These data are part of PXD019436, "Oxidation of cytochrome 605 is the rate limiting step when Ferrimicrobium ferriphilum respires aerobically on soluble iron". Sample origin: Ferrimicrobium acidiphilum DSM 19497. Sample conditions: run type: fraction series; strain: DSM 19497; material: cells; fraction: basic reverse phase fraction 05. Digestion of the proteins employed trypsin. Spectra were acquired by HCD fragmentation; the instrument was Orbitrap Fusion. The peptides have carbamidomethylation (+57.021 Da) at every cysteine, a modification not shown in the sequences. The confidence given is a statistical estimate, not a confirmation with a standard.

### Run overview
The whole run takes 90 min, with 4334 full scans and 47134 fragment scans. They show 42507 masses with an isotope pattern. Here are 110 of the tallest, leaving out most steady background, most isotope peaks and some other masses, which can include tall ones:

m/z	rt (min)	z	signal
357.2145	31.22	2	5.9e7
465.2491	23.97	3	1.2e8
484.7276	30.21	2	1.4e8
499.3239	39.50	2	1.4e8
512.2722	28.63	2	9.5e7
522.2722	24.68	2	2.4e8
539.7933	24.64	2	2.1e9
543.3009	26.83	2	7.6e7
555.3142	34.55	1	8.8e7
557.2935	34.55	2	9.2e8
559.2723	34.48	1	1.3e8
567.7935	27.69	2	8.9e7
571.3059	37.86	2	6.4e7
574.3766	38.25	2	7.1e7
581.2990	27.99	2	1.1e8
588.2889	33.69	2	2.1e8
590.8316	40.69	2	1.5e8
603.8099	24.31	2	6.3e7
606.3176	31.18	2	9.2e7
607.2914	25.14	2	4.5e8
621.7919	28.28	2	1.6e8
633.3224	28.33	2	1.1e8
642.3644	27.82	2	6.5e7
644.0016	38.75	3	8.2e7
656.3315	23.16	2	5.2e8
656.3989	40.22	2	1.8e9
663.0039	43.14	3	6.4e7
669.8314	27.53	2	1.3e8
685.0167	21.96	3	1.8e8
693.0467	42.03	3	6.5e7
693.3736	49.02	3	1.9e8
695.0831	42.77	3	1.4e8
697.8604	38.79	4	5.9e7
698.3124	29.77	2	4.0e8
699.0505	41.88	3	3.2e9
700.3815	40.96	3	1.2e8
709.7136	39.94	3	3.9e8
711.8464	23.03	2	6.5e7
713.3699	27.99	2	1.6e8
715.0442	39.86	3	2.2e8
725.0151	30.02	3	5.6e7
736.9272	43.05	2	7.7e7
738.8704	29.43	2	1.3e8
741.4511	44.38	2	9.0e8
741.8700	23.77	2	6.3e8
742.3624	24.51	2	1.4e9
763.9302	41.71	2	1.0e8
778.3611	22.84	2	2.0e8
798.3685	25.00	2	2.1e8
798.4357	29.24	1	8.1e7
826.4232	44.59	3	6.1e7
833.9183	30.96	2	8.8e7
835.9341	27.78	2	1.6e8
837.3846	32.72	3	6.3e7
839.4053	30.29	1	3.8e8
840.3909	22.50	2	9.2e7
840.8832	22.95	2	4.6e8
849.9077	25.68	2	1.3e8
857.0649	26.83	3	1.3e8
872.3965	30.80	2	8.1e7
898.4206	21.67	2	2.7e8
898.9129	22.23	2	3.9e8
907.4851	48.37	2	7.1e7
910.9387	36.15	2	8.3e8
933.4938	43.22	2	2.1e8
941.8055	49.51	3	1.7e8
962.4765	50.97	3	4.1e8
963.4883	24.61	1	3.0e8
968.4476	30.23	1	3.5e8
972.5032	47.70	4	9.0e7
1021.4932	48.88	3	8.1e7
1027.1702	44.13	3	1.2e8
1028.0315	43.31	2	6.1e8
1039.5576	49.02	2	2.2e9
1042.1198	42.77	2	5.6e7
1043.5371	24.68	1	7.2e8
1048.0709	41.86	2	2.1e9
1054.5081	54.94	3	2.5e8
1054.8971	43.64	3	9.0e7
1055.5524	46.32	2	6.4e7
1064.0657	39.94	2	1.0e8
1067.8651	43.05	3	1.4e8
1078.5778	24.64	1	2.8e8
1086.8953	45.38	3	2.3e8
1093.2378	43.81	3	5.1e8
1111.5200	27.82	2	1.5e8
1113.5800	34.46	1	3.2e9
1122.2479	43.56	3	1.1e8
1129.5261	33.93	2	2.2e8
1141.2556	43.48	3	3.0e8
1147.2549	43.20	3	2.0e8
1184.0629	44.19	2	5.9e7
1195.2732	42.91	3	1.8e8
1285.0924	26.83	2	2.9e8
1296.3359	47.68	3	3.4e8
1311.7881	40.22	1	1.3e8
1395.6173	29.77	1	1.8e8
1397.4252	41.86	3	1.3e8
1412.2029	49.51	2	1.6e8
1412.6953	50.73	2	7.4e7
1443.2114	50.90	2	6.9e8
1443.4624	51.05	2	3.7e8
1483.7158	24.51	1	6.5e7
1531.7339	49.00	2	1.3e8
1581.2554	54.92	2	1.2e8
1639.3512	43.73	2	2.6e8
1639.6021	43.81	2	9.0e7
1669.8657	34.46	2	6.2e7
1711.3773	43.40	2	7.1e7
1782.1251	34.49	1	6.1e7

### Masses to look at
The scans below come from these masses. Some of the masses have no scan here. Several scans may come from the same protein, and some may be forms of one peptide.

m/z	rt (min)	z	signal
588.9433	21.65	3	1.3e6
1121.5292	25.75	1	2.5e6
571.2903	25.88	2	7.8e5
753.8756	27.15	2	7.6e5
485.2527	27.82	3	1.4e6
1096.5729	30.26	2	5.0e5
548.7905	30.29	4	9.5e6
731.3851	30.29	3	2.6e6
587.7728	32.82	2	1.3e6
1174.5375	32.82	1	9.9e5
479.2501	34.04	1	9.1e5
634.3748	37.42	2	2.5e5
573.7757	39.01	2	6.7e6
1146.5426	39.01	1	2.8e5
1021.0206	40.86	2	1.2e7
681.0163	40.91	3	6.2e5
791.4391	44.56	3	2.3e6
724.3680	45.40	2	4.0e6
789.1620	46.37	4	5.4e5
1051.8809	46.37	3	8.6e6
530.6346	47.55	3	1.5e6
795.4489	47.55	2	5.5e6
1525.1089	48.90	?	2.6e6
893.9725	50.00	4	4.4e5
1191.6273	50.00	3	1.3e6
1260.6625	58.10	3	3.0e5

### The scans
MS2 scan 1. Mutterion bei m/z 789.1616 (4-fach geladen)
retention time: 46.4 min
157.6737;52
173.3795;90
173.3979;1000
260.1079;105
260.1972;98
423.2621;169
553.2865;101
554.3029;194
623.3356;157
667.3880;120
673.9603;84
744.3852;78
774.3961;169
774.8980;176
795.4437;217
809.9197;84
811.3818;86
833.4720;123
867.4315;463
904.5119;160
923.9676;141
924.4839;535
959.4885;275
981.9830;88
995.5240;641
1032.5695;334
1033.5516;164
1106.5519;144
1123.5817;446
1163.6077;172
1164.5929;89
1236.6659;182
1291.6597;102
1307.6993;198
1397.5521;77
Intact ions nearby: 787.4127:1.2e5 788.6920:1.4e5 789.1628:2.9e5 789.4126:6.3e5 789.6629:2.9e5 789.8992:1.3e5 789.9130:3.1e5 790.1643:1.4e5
Marked peaks:
mz,ion
260.1972,y2
423.2621,y3
554.3029,y4
667.3880,y5
795.4437,y6
924.4839,y7
995.5240,y8
1123.5817,y9
1236.6659,y10
1307.6993,y11
623.3356,b5
833.4720,b7
904.5119,b8
1032.5695,b9
1163.6077,b10
1291.6597,b11
774.3961,b14^2+
809.9197,b15^2+
867.4315,b16^2+
923.9676,b17^2+
959.4885,b18^2+
1106.5519,y9-17
553.2865,y9-18^2+
260.1079,int(QM)
774.8980,b14^2+ isotope
Peptide candidates:
  ILMHQPLAQMQGQAADIAIQAEQIMYLK (prob. 0.99)
From: ATP-dependent Clp protease proteolytic subunit (clpP1, A0A0D8FVW7)

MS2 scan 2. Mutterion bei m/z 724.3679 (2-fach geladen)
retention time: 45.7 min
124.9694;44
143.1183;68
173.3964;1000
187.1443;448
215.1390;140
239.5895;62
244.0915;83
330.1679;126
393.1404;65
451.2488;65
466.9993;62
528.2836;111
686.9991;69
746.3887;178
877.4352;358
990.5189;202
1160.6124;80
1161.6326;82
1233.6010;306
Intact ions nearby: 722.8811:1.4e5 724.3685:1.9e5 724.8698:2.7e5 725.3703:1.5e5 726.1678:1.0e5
Marked peaks:
mz,ion
528.2836,y4
746.3887,y6
877.4352,y7
990.5189,y8
1233.6010,y10
215.1390,b2
330.1679,b3
187.1443,a2
244.0915,int(DQ)
Peptide candidates:
  TLDQLMFAFYAK (prob. 0.99)
From: NAD dependent epimerase/dehydratase family protein (FEAC_10160, A0A0D8FYD1)

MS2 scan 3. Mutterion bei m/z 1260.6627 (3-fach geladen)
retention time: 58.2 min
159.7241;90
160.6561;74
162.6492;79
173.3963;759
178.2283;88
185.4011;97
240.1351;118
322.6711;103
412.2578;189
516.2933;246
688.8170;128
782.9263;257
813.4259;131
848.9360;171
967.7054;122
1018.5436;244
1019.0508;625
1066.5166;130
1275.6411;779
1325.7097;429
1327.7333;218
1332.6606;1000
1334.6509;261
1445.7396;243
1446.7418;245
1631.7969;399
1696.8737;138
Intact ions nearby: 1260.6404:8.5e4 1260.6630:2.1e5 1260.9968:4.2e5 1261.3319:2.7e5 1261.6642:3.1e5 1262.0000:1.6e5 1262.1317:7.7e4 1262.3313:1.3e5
Marked peaks:
mz,ion
516.2933,y4
1275.6411,y10
1332.6606,y11
1445.7396,y12
1631.7969,y14
412.2578,b5
1325.7097,b14
240.1351,int(APA)
1446.7418,y12 isotope
Peptide candidates:
  AVAGLPLGPTEFTAPAAMINLIGELGPIEEYQPFPR (prob. 0.60)
From: N5-carboxyaminoimidazole ribonucleotide synthase (purK, A0A0D8FUI0), if the peptide is right

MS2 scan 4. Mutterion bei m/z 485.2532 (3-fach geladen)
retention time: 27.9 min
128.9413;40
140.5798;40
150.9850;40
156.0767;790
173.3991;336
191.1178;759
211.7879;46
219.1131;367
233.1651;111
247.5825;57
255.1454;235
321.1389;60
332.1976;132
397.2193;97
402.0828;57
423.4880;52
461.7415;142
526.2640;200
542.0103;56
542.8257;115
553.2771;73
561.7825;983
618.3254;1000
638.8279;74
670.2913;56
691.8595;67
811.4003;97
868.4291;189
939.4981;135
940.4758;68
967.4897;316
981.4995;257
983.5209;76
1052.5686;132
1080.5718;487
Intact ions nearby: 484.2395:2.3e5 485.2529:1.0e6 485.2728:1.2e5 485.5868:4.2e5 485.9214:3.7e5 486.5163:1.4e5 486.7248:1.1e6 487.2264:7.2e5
Marked peaks:
mz,ion
156.0767,y1
255.1454,y2
397.2193,y7^2+
461.7415,y8^2+
526.2640,y9^2+
561.7825,y10^2+
618.3254,y11^2+
691.8595,y12^2+
219.1131,b2
332.1976,b3
191.1178,a2
Peptide candidates:
  AFLAEERPDAVVH (prob. 0.99)
From: NAD dependent epimerase/dehydratase family protein (FEAC_10160, A0A0D8FYD1)

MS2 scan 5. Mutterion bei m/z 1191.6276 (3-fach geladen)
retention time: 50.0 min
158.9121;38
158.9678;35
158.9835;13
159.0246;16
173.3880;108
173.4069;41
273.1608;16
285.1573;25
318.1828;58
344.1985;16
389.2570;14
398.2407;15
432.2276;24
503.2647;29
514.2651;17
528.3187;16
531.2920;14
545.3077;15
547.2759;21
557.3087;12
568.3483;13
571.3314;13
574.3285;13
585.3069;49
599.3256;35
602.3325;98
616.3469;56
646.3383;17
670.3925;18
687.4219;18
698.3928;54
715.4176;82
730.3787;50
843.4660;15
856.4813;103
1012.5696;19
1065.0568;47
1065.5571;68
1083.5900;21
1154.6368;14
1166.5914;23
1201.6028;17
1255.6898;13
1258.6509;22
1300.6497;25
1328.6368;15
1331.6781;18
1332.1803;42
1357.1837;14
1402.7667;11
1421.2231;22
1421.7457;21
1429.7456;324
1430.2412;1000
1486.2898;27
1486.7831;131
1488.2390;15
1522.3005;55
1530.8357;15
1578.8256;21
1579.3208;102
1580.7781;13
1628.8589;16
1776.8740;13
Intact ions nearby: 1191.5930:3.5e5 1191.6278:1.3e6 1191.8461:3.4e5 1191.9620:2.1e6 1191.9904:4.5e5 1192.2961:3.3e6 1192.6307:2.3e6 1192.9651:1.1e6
Marked peaks:
mz,ion
547.2759,y5
646.3383,y6
856.4813,y8
1012.5696,y10
1154.6368,y12
1255.6898,y13
1402.7667,y14
1065.0568,y20^2+
1201.6028,y23^2+
1331.6781,y25^2+
1429.7456,y27^2+
1486.2898,y28^2+
1578.8256,y30^2+
318.1828,b3
531.2920,b5
602.3325,b6
715.4176,b7
1628.8589,y16-17
1421.2231,y27-17^2+
514.2651,b5-17
585.3069,b6-17
698.3928,b7-17
1300.6497,b25-18^2+
687.4219,a7
285.1573,int(VNA)
344.1985,int(PVF)
398.2407,int(VNAI)
432.2276,int(AFVN)
528.3187,int(PVFIA)
1065.5571,y20^2+ isotope
1332.1803,y25^2+ isotope
1430.2412,y27^2+ isotope
Peptide candidates:
  VAFVNAIPVFIASDPEWADKFTAAGVPIVGDDIK (prob. 0.99)
From: Inositol-3-phosphate synthase (ino1, A0A0D8FT57)

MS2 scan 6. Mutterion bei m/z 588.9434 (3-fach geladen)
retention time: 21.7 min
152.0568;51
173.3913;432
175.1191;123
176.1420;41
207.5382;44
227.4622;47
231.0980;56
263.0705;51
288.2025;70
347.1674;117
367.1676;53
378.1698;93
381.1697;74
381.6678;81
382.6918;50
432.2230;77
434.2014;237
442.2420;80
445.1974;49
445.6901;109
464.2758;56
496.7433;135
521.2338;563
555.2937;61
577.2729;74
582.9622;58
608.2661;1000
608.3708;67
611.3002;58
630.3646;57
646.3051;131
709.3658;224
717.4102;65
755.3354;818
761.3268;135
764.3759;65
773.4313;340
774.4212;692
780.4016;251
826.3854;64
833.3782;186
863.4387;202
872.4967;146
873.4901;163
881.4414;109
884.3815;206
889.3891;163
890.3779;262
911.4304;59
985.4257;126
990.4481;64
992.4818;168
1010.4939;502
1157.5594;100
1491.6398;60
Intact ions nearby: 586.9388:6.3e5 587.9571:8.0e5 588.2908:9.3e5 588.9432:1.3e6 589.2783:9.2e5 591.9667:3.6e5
Marked peaks:
mz,ion
175.1191,y1
347.1674,y3
434.2014,y4
521.2338,y5
608.2661,y6
755.3354,y7
378.1698,y7^2+
884.3815,y8
985.4257,y9
833.3782,y16^2+
709.3658,b7
780.4016,b8
881.4414,b9
1010.4939,b10
1157.5594,b11
863.4387,b9-18
432.2230,b9-18^2+
992.4818,b10-18
496.7433,b10-18^2+
231.0980,int(TE)
Peptide candidates:
  VSQTHGVATEFSSSGDR (prob. 0.99)
From: Inner membrane protein YccS (yccS1, A0A0D8FUV6)

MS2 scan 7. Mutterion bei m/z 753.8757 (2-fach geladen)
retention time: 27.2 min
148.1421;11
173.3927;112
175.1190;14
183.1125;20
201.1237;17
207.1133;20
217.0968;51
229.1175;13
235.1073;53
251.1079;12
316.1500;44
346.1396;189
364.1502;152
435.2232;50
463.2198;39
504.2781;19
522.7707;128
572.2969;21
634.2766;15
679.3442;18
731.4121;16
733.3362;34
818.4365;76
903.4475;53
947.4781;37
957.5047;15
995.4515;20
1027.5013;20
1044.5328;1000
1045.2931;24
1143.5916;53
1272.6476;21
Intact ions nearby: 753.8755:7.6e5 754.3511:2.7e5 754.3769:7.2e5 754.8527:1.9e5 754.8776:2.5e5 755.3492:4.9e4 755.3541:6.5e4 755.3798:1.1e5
Marked peaks:
mz,ion
175.1190,y1
504.2781,y4
731.4121,y6
818.4365,y7
947.4781,y8
1044.5328,y9
522.7707,y9^2+
1143.5916,y10
572.2969,y10^2+
1272.6476,y11
235.1073,b2
364.1502,b3
463.2198,b4
1027.5013,y9-17
217.0968,b2-18
346.1396,b3-18
207.1133,a2
435.2232,a4
183.1125,int(VT-18)
201.1237,int(VT)
229.1175,int(EV)
316.1500,int(SEV)
Peptide candidates:
  FSEVPESQVTVQ[Deamidated]R (prob. 0.90)
From: Inositol-3-phosphate synthase (ino1, A0A0D8FT57)

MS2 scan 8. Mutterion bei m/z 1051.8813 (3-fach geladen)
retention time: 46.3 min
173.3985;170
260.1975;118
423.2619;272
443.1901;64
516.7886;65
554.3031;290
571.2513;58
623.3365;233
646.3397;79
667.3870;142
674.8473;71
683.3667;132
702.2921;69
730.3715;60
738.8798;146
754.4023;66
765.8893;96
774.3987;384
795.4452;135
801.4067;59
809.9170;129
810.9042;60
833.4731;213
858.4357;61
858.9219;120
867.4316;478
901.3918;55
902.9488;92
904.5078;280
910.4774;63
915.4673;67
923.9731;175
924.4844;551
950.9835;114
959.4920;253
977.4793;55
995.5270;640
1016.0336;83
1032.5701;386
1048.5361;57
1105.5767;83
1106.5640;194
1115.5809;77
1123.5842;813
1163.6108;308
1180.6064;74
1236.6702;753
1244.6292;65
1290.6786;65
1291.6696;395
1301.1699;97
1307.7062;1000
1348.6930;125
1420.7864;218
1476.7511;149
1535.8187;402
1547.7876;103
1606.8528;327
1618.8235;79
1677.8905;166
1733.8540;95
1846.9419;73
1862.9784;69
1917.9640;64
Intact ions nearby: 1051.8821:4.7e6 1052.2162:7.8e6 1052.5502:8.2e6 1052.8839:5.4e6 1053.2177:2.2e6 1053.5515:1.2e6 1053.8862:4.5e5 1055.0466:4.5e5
The same neutral mass as scan 1, at another charge and at about the same time. Recurring here: scan 1's y4, y5, y6, y7, y8, y9, y10 and y11.
Marked peaks:
mz,ion
260.1975,y2
423.2619,y3
554.3031,y4
667.3870,y5
795.4452,y6
924.4844,y7
995.5270,y8
1123.5842,y9
1236.6702,y10
1307.7062,y11
1420.7864,y12
1535.8187,y13
1606.8528,y14
1677.8905,y15
1862.9784,y17
623.3365,b5
833.4731,b7
904.5078,b8
1032.5701,b9
516.7886,b9^2+
1163.6108,b10
1291.6696,b11
646.3397,b11^2+
1348.6930,b12
674.8473,b12^2+
1476.7511,b13
738.8798,b13^2+
1547.7876,b14
774.3987,b14^2+
1618.8235,b15
809.9170,b15^2+
1733.8540,b16
867.4316,b16^2+
1846.9419,b17
923.9731,b17^2+
1917.9640,b18
959.4920,b18^2+
1016.0336,b19^2+
1115.5809,b21^2+
1105.5767,y9-18
1106.5640,y9-17
1290.6786,y11-17
730.3715,b13-17^2+
765.8893,b14-17^2+
801.4067,b15-17^2+
858.9219,b16-17^2+
915.4673,b17-17^2+
950.9835,b18-17^2+
Peptide candidates:
  ILMHQPLAQMQGQAADIAIQAEQIMYLK (prob. 0.99)
From: ATP-dependent Clp protease proteolytic subunit (clpP1, A0A0D8FVW7)

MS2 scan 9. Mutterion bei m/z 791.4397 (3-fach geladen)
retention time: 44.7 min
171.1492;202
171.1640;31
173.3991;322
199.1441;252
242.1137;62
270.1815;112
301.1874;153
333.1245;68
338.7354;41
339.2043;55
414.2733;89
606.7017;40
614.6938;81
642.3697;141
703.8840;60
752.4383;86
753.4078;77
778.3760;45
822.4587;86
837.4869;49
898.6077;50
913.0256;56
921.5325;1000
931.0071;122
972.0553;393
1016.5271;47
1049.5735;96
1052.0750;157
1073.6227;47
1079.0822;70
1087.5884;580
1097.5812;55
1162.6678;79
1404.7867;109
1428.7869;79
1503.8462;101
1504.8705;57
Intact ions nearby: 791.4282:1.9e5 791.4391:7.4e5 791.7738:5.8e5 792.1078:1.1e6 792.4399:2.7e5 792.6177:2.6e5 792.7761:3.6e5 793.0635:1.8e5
Marked peaks:
mz,ion
301.1874,y3
414.2733,y4
822.4587,y8
1049.5735,y10
1162.6678,y11
1404.7867,y13
1503.8462,y14
752.4383,y14^2+
837.4869,y16^2+
921.5325,y18^2+
972.0553,y19^2+
1052.0750,y20^2+
1087.5884,y21^2+
199.1441,b2
270.1815,b3
1097.5812,b11
913.0256,y18-17^2+
1079.0822,y21-17^2+
171.1492,a2
333.1245,int(ACT)
339.2043,int(PAGI)
Peptide candidates:
  VVACTPAGIVELLNLHGVDLPGK (prob. 0.99)
From: Bifunctional protein FolD (folD, A0A0D8FVW3)

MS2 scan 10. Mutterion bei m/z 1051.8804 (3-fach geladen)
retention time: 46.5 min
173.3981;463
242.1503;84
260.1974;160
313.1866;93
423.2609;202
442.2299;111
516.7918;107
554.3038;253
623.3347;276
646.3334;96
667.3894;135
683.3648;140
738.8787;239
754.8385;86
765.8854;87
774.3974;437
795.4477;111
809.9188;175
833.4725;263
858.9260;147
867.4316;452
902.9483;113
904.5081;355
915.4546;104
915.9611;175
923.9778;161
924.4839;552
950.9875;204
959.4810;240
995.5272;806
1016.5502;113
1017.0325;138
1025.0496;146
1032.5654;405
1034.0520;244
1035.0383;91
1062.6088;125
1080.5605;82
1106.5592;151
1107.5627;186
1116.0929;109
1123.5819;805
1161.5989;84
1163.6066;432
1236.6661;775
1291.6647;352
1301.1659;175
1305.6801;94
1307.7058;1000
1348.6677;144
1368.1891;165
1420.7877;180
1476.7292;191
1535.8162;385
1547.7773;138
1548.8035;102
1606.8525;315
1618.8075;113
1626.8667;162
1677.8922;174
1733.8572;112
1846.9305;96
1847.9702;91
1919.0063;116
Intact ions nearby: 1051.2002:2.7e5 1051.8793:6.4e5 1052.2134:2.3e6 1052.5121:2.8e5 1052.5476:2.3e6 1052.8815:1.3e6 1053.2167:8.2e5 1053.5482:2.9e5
Same neutral mass as scan 1, at another charge and at about the same time. Shared peaks include that scan's y4, y5, y6, y7, y8, y9, y10 and y11.
Marked peaks:
mz,ion
260.1974,y2
423.2609,y3
554.3038,y4
667.3894,y5
795.4477,y6
924.4839,y7
995.5272,y8
1123.5819,y9
1236.6661,y10
1307.7058,y11
1420.7877,y12
1535.8162,y13
1606.8525,y14
1677.8922,y15
623.3347,b5
833.4725,b7
904.5081,b8
1032.5654,b9
516.7918,b9^2+
1163.6066,b10
1291.6647,b11
646.3334,b11^2+
1476.7292,b13
738.8787,b13^2+
1547.7773,b14
774.3974,b14^2+
1618.8075,b15
809.9188,b15^2+
1733.8572,b16
867.4316,b16^2+
1846.9305,b17
923.9778,b17^2+
959.4810,b18^2+
1106.5592,y9-17
765.8854,b14-17^2+
858.9260,b16-17^2+
915.4546,b17-17^2+
950.9875,b18-17^2+
242.1503,int(IQ)
313.1866,int(LAQ)
442.2299,int(IQAE)
915.9611,b17-17^2+ isotope
1107.5627,y9-17 isotope
Peptide candidates:
  ILMHQPLAQMQGQAADIAIQAEQIMYLK (prob. 0.99)
From: ATP-dependent Clp protease proteolytic subunit (clpP1, A0A0D8FVW7)

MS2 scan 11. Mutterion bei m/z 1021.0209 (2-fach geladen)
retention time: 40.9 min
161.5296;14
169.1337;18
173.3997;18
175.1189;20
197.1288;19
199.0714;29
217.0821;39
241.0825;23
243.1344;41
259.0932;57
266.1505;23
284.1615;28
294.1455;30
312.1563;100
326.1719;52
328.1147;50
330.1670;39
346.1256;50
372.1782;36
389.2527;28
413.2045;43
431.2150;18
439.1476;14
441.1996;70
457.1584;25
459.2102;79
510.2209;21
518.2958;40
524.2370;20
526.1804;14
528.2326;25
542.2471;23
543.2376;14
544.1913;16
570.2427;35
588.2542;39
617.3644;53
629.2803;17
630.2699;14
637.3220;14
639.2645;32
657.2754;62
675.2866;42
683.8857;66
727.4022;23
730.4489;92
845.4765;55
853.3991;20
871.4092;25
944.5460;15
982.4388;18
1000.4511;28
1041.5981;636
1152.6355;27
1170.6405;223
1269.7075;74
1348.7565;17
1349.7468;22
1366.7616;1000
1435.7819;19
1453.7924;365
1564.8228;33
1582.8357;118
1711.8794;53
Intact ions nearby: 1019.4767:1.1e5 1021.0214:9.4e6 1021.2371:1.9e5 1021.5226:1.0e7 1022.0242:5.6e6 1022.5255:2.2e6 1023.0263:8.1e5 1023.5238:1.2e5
Marked peaks:
mz,ion
175.1189,y1
389.2527,y3
518.2958,y4
617.3644,y5
730.4489,y6
845.4765,y7
944.5460,y8
1041.5981,y9
1170.6405,y10
1269.7075,y11
1366.7616,y12
683.8857,y12^2+
1453.7924,y13
727.4022,y13^2+
1582.8357,y14
1711.8794,y15
217.0821,b2
330.1670,b3
459.2102,b4
588.2542,b5
675.2866,b6
871.4092,b8
1000.4511,b9
1152.6355,y10-18
1348.7565,y12-18
1349.7468,y12-17
1435.7819,y13-18
1564.8228,y14-18
199.0714,b2-18
312.1563,b3-18
441.1996,b4-18
570.2427,b5-18
657.2754,b6-18
853.3991,b8-18
982.4388,b9-18
431.2150,a4
169.1337,int(PV-28)
197.1288,int(PV)
241.0825,int(EE-18)
243.1344,int(IE)
259.0932,int(EE)
266.1505,int(SPV-18)
284.1615,int(SPV)
326.1719,int(PVE)
328.1147,int(EES-18)
346.1256,int(EES)
372.1782,int(IEE)
413.2045,int(ESPV)
637.3220,int(PVEPVD)
Peptide candidates:
  ESIEESPVEPVDIVETLR (prob. 0.99)
From: Inositol-3-phosphate synthase (ino1, A0A0D8FT57)

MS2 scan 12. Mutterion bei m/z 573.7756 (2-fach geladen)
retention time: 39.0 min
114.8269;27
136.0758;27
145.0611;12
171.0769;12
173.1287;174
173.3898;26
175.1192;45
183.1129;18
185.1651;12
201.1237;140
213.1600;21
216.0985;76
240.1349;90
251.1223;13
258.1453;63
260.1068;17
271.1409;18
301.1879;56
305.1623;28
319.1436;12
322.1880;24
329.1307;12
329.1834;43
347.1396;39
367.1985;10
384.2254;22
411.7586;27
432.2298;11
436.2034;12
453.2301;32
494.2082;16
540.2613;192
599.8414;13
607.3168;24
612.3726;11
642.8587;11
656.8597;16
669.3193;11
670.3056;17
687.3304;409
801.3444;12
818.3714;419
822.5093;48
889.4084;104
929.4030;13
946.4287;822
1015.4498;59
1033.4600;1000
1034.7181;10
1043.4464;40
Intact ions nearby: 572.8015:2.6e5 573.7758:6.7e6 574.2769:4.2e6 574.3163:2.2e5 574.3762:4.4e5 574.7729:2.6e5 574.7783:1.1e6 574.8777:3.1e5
Marked peaks:
mz,ion
175.1192,y1
322.1880,y2
453.2301,y3
540.2613,y4
687.3304,y5
818.3714,y6
889.4084,y7
946.4287,y8
1033.4600,y9
201.1237,b2
258.1453,b3
329.1834,b4
305.1623,y2-17
436.2034,y3-17
669.3193,y5-18
670.3056,y5-17
801.3444,y6-17
929.4030,y8-17
1015.4498,y9-18
183.1129,b2-18
240.1349,b3-18
173.1287,a2
301.1879,a4
145.0611,int(SG)
216.0985,int(SGA)
260.1068,int(GAM)
347.1396,int(SGAM)
Peptide candidates:
  ISGAMFSMFR (prob. 0.99)
From: Serine--tRNA ligase (serS, A0A0D8FR43)

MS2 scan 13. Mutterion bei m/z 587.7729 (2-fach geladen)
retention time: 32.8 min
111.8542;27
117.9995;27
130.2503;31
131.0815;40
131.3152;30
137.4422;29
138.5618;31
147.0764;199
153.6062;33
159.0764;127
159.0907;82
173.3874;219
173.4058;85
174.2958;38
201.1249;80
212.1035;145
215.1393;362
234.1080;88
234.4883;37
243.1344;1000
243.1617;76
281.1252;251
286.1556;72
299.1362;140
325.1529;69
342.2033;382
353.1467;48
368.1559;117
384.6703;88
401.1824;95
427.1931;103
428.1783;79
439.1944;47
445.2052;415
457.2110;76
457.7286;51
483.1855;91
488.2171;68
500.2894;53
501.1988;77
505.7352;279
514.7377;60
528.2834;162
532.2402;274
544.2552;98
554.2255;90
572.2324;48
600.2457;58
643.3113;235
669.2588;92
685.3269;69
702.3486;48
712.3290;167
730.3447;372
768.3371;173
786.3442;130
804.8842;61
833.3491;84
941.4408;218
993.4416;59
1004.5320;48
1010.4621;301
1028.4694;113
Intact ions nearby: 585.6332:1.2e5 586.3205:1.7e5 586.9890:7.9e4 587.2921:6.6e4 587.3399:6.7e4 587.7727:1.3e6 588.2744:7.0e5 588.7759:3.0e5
Marked peaks:
mz,ion
147.0764,y2
234.1080,y3
445.2052,y5
532.2402,y6
833.3491,y8
243.1344,b2
342.2033,b3
528.2834,b4
643.3113,b5
730.3447,b6
941.4408,b8
1028.4694,b9
427.1931,y5-18
428.1783,y5-17
712.3290,b6-18
1010.4621,b9-18
215.1393,a2
500.2894,a4
702.3486,a6
131.0815,int(SA-28)
159.0764,int(SA)
212.1035,int(PN)
281.1252,int(SPN-18)
286.1556,int(VW)
299.1362,int(SPN)
401.1824,int(VWD)
488.2171,int(VWDS)
159.0907,imm(W)
Peptide candidates:
  LEVWDSPNSAG (prob. 0.99)
From: Inositol-3-phosphate synthase (ino1, A0A0D8FT57)

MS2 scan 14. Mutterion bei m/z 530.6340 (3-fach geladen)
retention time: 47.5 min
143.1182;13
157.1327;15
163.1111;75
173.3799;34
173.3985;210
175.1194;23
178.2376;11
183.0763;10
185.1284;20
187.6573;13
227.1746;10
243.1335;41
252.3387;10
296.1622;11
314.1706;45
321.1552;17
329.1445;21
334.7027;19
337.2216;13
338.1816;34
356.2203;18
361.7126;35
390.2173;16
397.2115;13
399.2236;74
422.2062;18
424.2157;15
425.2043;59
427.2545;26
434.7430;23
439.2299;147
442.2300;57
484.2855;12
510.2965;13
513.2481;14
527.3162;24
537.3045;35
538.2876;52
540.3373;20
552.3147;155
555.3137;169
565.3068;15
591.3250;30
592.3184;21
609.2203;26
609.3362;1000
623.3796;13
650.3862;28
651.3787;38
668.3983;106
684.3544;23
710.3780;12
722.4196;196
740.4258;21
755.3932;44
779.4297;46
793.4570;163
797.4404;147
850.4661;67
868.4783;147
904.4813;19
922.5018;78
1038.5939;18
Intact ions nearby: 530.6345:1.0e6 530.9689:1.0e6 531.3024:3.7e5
Marked peaks:
mz,ion
175.1194,y1
338.1816,y2
439.2299,y3
552.3147,y4
609.3362,y5
722.4196,y6
361.7126,y6^2+
793.4570,y7
922.5018,y8
329.1445,b3
442.2300,b4
555.3137,b5
668.3983,b6
797.4404,b7
868.4783,b8
321.1552,y2-17
422.2062,y3-17
591.3250,y5-18
904.4813,y8-18
183.0763,b2-17
424.2157,b4-18
425.2043,b4-17
537.3045,b5-18
538.2876,b5-17
650.3862,b6-18
779.4297,b7-18
850.4661,b8-18
527.3162,a5
157.1327,int(AL-28)
185.1284,int(AL)
227.1746,int(LL)
243.1335,int(EL)
296.1622,int(AEL-18)
314.1706,int(AEL)
356.2203,int(ELL)
427.2545,int(AELL)
Peptide candidates:
  QAELLLQ[Deamidated]ALGLTYR (prob. 0.99)
From: Serine--tRNA ligase (serS, A0A0D8FR43)

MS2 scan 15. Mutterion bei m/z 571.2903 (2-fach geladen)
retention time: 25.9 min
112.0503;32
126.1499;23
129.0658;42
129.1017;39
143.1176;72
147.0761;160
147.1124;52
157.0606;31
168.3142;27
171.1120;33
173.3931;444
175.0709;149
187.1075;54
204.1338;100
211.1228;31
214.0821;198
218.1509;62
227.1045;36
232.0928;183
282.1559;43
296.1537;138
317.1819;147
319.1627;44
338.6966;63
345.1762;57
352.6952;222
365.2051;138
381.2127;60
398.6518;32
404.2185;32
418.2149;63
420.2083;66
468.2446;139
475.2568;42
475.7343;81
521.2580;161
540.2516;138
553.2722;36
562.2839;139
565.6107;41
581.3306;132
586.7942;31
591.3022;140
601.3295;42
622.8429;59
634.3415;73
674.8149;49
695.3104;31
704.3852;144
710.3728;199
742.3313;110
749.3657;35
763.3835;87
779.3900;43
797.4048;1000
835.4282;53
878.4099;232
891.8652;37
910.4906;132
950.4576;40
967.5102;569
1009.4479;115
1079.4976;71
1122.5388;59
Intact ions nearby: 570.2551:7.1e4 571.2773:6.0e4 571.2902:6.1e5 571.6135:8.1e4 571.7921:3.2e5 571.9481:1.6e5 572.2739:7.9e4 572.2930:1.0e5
Marked peaks:
mz,ion
147.1124,y1
218.1509,y2
381.2127,y3
468.2446,y4
581.3306,y5
710.3728,y6
797.4048,y7
910.4906,y8
967.5102,y9
175.0709,b2
232.0928,b3
345.1762,b4
129.1017,y1-18
779.3900,y7-18
475.2568,y9-18^2+
157.0606,b2-18
214.0821,b3-18
147.0761,a2
317.1819,a4
562.2839,parent-18^2+
143.1176,int(GL-28)
171.1120,int(GL)
Peptide candidates:
  SSGLSEISYAK (prob. 0.99)
From: mRNA interferase (mazF9, A0A0D8FWG6)

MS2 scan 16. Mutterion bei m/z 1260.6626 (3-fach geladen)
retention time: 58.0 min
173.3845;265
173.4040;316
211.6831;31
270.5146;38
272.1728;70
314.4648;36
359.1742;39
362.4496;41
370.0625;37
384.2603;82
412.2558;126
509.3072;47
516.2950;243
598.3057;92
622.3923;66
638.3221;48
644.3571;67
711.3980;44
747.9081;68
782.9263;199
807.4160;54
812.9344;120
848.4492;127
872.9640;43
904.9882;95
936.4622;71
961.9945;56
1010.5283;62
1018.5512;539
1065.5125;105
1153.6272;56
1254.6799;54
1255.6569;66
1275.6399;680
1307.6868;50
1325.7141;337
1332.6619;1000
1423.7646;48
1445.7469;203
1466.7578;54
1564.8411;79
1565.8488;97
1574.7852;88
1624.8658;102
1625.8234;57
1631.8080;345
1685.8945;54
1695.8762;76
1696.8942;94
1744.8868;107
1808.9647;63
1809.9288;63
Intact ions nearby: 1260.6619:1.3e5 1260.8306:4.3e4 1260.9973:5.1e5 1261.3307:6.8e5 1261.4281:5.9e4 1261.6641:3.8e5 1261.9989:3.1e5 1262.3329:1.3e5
Marked peaks:
mz,ion
272.1728,y2
516.2950,y4
644.3571,y5
807.4160,y6
936.4622,y7
1065.5125,y8
1275.6399,y10
638.3221,y10^2+
1332.6619,y11
1445.7469,y12
1574.7852,y13
1631.8080,y14
1744.8868,y15
412.2558,b5
509.3072,b6
622.3923,b7
1153.6272,b12
1254.6799,b13
1325.7141,b14
1564.8411,b17
1695.8762,b18
1808.9647,b19
384.2603,a5
359.1742,int(MIN)
598.3057,int(PAAMIN)
1565.8488,b17 isotope
Peptide candidates:
  AVAGLPLGPTEFTAPAAMINLIGELGPIEEYQPFPR (prob. 0.99)
From: N5-carboxyaminoimidazole ribonucleotide synthase (purK, A0A0D8FUI0)

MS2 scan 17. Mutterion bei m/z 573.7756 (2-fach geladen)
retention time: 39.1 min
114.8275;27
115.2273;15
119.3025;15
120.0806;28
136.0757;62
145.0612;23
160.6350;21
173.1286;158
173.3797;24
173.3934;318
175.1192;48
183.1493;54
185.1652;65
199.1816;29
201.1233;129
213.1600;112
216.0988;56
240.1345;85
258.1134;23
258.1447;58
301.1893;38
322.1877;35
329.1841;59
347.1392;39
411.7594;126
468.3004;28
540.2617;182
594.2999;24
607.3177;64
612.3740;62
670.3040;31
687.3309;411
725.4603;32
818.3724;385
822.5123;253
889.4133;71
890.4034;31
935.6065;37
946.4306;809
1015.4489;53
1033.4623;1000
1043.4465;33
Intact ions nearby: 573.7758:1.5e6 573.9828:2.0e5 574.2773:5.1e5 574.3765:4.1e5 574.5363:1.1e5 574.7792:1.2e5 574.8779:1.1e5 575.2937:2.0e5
Same precursor as scan 12 and at about the same time. Recurring here: that scan's y1, y2, y4, y5, y6, y7, y8 and y9.
Marked peaks:
mz,ion
175.1192,y1
322.1877,y2
540.2617,y4
687.3309,y5
818.3724,y6
889.4133,y7
946.4306,y8
1033.4623,y9
201.1233,b2
258.1447,b3
329.1841,b4
670.3040,y5-17
1015.4489,y9-18
240.1345,b3-18
173.1286,a2
301.1893,a4
145.0612,int(SG)
216.0988,int(SGA)
347.1392,int(SGAM)
120.0806,imm(F)
Peptide candidates:
  ISGAMFSMFR (prob. 0.99)
From: Serine--tRNA ligase (serS, A0A0D8FR43)

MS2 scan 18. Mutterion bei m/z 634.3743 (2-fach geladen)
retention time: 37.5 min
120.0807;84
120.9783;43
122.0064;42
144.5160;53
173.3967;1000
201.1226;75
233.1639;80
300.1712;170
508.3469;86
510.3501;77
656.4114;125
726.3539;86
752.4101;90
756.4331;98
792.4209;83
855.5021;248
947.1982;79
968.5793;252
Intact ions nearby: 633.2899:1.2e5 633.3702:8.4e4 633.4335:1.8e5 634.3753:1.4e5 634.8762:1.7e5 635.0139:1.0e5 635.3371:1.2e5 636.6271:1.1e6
Marked peaks:
mz,ion
756.4331,y7
855.5021,y8
968.5793,y9
300.1712,b2
Peptide candidates:
  IWLVTPNLPSK (prob. 0.90)
From: Serine--tRNA ligase (serS, A0A0D8FR43)

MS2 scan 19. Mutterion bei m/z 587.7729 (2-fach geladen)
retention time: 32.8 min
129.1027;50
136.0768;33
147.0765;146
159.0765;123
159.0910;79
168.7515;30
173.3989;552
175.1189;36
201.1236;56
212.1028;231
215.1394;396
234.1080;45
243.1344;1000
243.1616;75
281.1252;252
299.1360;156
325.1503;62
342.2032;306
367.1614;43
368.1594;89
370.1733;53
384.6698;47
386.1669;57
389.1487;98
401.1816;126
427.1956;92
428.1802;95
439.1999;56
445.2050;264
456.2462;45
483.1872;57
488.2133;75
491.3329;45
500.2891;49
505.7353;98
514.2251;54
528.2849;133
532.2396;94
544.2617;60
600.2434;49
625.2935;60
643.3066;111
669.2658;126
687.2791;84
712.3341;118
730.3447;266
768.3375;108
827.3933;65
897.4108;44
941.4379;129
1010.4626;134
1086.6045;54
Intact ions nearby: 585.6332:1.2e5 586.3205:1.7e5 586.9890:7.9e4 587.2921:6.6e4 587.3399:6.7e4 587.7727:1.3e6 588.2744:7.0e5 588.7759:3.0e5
Same precursor as scan 13 and at about the same time. Recurring here: that scan's b4, b5, b6, b8, y2, y3, y5 and y6.
Marked peaks:
mz,ion
147.0765,y2
234.1080,y3
445.2050,y5
532.2396,y6
243.1344,b2
342.2032,b3
528.2849,b4
643.3066,b5
730.3447,b6
827.3933,b7
941.4379,b8
427.1956,y5-18
428.1802,y5-17
514.2251,y6-18
625.2935,b5-18
712.3341,b6-18
1010.4626,b9-18
215.1394,a2
500.2891,a4
159.0765,int(SA)
212.1028,int(PN)
281.1252,int(SPN-18)
299.1360,int(SPN)
370.1733,int(PNSA)
386.1669,int(SPNS)
389.1487,int(WDS)
401.1816,int(VWD)
488.2133,int(VWDS)
159.0910,imm(W)
Peptide candidates:
  LEVWDSPNSAG (prob. 0.99)
From: Inositol-3-phosphate synthase (ino1, A0A0D8FT57)

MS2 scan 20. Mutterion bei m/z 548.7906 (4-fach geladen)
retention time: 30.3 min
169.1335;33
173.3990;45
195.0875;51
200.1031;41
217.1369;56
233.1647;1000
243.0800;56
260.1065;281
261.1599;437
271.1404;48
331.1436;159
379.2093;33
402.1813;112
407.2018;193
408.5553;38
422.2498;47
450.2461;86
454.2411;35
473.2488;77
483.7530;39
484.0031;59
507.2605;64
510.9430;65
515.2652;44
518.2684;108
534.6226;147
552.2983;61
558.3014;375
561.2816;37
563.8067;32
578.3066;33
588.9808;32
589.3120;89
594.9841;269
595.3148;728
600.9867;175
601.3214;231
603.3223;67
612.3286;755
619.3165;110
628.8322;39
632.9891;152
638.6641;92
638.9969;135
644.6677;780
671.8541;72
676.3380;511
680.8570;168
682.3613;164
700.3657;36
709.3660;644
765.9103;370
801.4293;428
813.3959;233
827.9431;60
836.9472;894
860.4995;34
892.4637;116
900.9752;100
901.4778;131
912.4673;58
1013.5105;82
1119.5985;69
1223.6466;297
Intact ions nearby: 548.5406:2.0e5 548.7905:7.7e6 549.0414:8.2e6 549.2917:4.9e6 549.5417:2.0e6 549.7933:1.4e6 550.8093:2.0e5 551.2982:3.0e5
Marked peaks:
mz,ion
518.2684,y5
619.3165,y6
676.3380,y7
813.3959,y8
407.2018,y8^2+
912.4673,y9
1013.5105,y10
507.2605,y10^2+
563.8067,y11^2+
1223.6466,y12
612.3286,y12^2+
408.5553,y12^3+
680.8570,y13^2+
454.2411,y13^3+
709.3660,y14^2+
473.2488,y14^3+
765.9103,y15^2+
510.9430,y15^3+
801.4293,y16^2+
534.6226,y16^3+
836.9472,y17^2+
558.3014,y17^3+
900.9752,y18^2+
600.9867,y18^3+
644.6677,y19^3+
483.7530,y19^4+
682.3613,y20^3+
261.1599,b2
603.3223,y12-18^2+
671.8541,y13-18^2+
700.3657,y14-18^2+
827.9431,y17-18^2+
892.4637,y18-17^2+
233.1647,a2
195.0875,int(GH)
200.1031,int(QA)
260.1065,int(MQ)
271.1404,int(QAA)
331.1436,int(MQA)
379.2093,int(AIGH)
402.1813,int(MQAA)
484.0031,y19^4+ isotope
601.3214,y18^3+ isotope
901.4778,y18^2+ isotope
Peptide candidates:
  FLMQAAIGHPLTVHGTGGQTR (prob. 0.99)
From: NAD dependent epimerase/dehydratase family protein (FEAC_10160, A0A0D8FYD1)

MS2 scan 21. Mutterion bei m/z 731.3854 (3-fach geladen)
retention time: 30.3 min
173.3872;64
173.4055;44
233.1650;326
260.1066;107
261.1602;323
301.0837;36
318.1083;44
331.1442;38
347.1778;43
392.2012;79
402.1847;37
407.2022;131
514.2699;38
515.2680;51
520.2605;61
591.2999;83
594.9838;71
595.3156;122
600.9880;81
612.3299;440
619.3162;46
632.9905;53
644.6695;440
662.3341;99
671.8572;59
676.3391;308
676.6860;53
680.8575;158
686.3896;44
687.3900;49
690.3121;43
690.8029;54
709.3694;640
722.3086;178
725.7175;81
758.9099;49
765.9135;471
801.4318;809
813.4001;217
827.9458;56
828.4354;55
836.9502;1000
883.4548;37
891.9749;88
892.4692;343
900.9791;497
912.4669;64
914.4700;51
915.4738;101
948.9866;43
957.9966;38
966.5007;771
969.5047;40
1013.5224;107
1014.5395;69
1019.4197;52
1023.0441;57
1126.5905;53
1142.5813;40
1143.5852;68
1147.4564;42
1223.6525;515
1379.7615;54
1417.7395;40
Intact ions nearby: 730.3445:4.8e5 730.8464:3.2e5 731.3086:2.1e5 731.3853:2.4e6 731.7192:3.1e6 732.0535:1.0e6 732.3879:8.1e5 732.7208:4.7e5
Same neutral mass as scan 20, in a different charge state and at about the same time. The peaks in common include scan 20's y13^2+, y14^2+, y15^2+, y16^2+, y17^2+, y18^2+, y18^3+ and y19^3+.
Marked peaks:
mz,ion
619.3162,y6
676.3391,y7
813.4001,y8
407.2022,y8^2+
912.4669,y9
1013.5224,y10
1126.5905,y11
1223.6525,y12
612.3299,y12^2+
680.8575,y13^2+
1417.7395,y14
709.3694,y14^2+
765.9135,y15^2+
801.4318,y16^2+
836.9502,y17^2+
900.9791,y18^2+
600.9880,y18^3+
966.5007,y19^2+
644.6695,y19^3+
1023.0441,y20^2+
261.1602,b2
392.2012,b3
520.2605,b4
591.2999,b5
662.3341,b6
969.5047,b9
1379.7615,b13
758.9099,b14^2+
671.8572,y13-18^2+
827.9458,y17-18^2+
828.4354,y17-17^2+
891.9749,y18-18^2+
892.4692,y18-17^2+
233.1650,a2
725.7175,parent-17^3+
260.1066,int(MQ)
331.1442,int(MQA)
402.1847,int(MQAA)
Peptide candidates:
  FLMQAAIGHPLTVHGTGGQTR (prob. 0.99)
From: NAD dependent epimerase/dehydratase family protein (FEAC_10160, A0A0D8FYD1)

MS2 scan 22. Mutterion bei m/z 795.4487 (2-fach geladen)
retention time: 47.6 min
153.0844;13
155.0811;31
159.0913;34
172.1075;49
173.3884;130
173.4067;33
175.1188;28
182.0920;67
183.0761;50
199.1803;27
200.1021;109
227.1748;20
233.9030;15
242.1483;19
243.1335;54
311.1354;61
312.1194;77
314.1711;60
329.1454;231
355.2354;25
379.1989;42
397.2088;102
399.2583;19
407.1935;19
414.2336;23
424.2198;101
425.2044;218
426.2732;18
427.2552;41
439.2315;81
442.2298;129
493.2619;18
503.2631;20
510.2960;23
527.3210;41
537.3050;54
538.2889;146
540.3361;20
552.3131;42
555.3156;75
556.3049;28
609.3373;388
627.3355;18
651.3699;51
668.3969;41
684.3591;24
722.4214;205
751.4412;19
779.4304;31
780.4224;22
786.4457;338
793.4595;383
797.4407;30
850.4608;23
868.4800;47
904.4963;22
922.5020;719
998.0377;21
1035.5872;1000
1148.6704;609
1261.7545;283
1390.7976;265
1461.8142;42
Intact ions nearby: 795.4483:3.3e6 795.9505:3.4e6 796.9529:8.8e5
Same neutral mass as scan 14, in a different charge state and at about the same time. The peaks in common include that scan's b8, y1, y3, y4, y5, y6, y7 and y8.
Marked peaks:
mz,ion
175.1188,y1
439.2315,y3
552.3131,y4
609.3373,y5
722.4214,y6
793.4595,y7
922.5020,y8
1035.5872,y9
1148.6704,y10
1261.7545,y11
1390.7976,y12
200.1021,b2
329.1454,b3
442.2298,b4
555.3156,b5
668.3969,b6
797.4407,b7
868.4800,b8
904.4963,y8-18
182.0920,b2-18
183.0761,b2-17
311.1354,b3-18
312.1194,b3-17
424.2198,b4-18
425.2044,b4-17
537.3050,b5-18
538.2889,b5-17
651.3699,b6-17
779.4304,b7-18
780.4224,b7-17
850.4608,b8-18
172.1075,a2
414.2336,a4
527.3210,a5
786.4457,parent-18^2+
199.1803,int(LL-28)
227.1748,int(LL)
242.1483,int(ALG)
243.1335,int(EL)
314.1711,int(AEL)
355.2354,int(ALGL)
427.2552,int(AELL)
Peptide candidates:
  QAELLLQ[Deamidated]ALGLTYR (prob. 0.99)
From: Serine--tRNA ligase (serS, A0A0D8FR43)

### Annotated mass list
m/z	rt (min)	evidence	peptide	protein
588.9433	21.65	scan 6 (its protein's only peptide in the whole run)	VSQTHGVATEFSSSGDR	yccS1 (rests on one peptide)
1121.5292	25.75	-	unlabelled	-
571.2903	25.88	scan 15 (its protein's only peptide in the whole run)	SSGLSEISYAK	mazF9 (rests on one peptide)
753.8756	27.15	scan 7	FSEVPESQVTVQ[Deamidated]R	ino1
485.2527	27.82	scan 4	AFLAEERPDAVVH	NAD dependent epimerase/dehydratase family protein (A0A0D8FYD1)
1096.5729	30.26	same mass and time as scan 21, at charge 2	FLMQAAIGHPLTVHGTGGQTR	NAD dependent epimerase/dehydratase family protein (A0A0D8FYD1)
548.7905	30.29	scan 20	FLMQAAIGHPLTVHGTGGQTR	NAD dependent epimerase/dehydratase family protein (A0A0D8FYD1)
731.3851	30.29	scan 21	FLMQAAIGHPLTVHGTGGQTR	NAD dependent epimerase/dehydratase family protein (A0A0D8FYD1)
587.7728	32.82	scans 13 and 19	LEVWDSPNSAG	ino1
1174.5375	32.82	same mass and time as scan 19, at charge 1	LEVWDSPNSAG	ino1
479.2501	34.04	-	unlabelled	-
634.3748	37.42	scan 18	IWLVTPNLPSK	serS
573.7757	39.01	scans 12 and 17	ISGAMFSMFR	serS
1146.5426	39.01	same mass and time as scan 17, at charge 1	ISGAMFSMFR	serS
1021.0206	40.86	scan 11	ESIEESPVEPVDIVETLR	ino1
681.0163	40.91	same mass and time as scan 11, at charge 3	ESIEESPVEPVDIVETLR	ino1
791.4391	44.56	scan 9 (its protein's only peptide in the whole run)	VVACTPAGIVELLNLHGVDLPGK	folD (rests on one peptide)
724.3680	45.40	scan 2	TLDQLMFAFYAK	NAD dependent epimerase/dehydratase family protein (A0A0D8FYD1)
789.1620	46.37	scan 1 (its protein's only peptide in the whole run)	ILMHQPLAQMQGQAADIAIQAEQIMYLK	clpP1 (rests on one peptide)
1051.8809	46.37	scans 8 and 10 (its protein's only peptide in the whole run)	ILMHQPLAQMQGQAADIAIQAEQIMYLK	clpP1 (rests on one peptide)
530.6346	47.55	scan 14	QAELLLQ[Deamidated]ALGLTYR	serS
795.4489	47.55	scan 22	QAELLLQ[Deamidated]ALGLTYR	serS
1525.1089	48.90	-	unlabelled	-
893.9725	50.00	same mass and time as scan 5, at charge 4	VAFVNAIPVFIASDPEWADKFTAAGVPIVGDDIK	ino1
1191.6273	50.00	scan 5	VAFVNAIPVFIASDPEWADKFTAAGVPIVGDDIK	ino1
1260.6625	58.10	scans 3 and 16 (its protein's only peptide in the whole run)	AVAGLPLGPTEFTAPAAMINLIGELGPIEEYQPFPR	purK (rests on one peptide)

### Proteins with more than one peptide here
- Scans 2, 4, 20 and 21: 3 peptides of NAD dependent epimerase/dehydratase family protein (FEAC_10160, A0A0D8FYD1). These scans cover residues 57-69, 167-178 and 223-243 of its 365 residues.
- Scans 5, 7, 11, 13 and 19: 4 peptides of Inositol-3-phosphate synthase (ino1, A0A0D8FT57). These scans cover residues 81-93, 106-123, 154-187 and 294-304 of its 357 residues.
- Scans 12, 14, 17, 18 and 22: 3 peptides of Serine--tRNA ligase (serS, A0A0D8FR43). These scans cover residues 102-112, 172-181 and 317-330 of its 447 residues.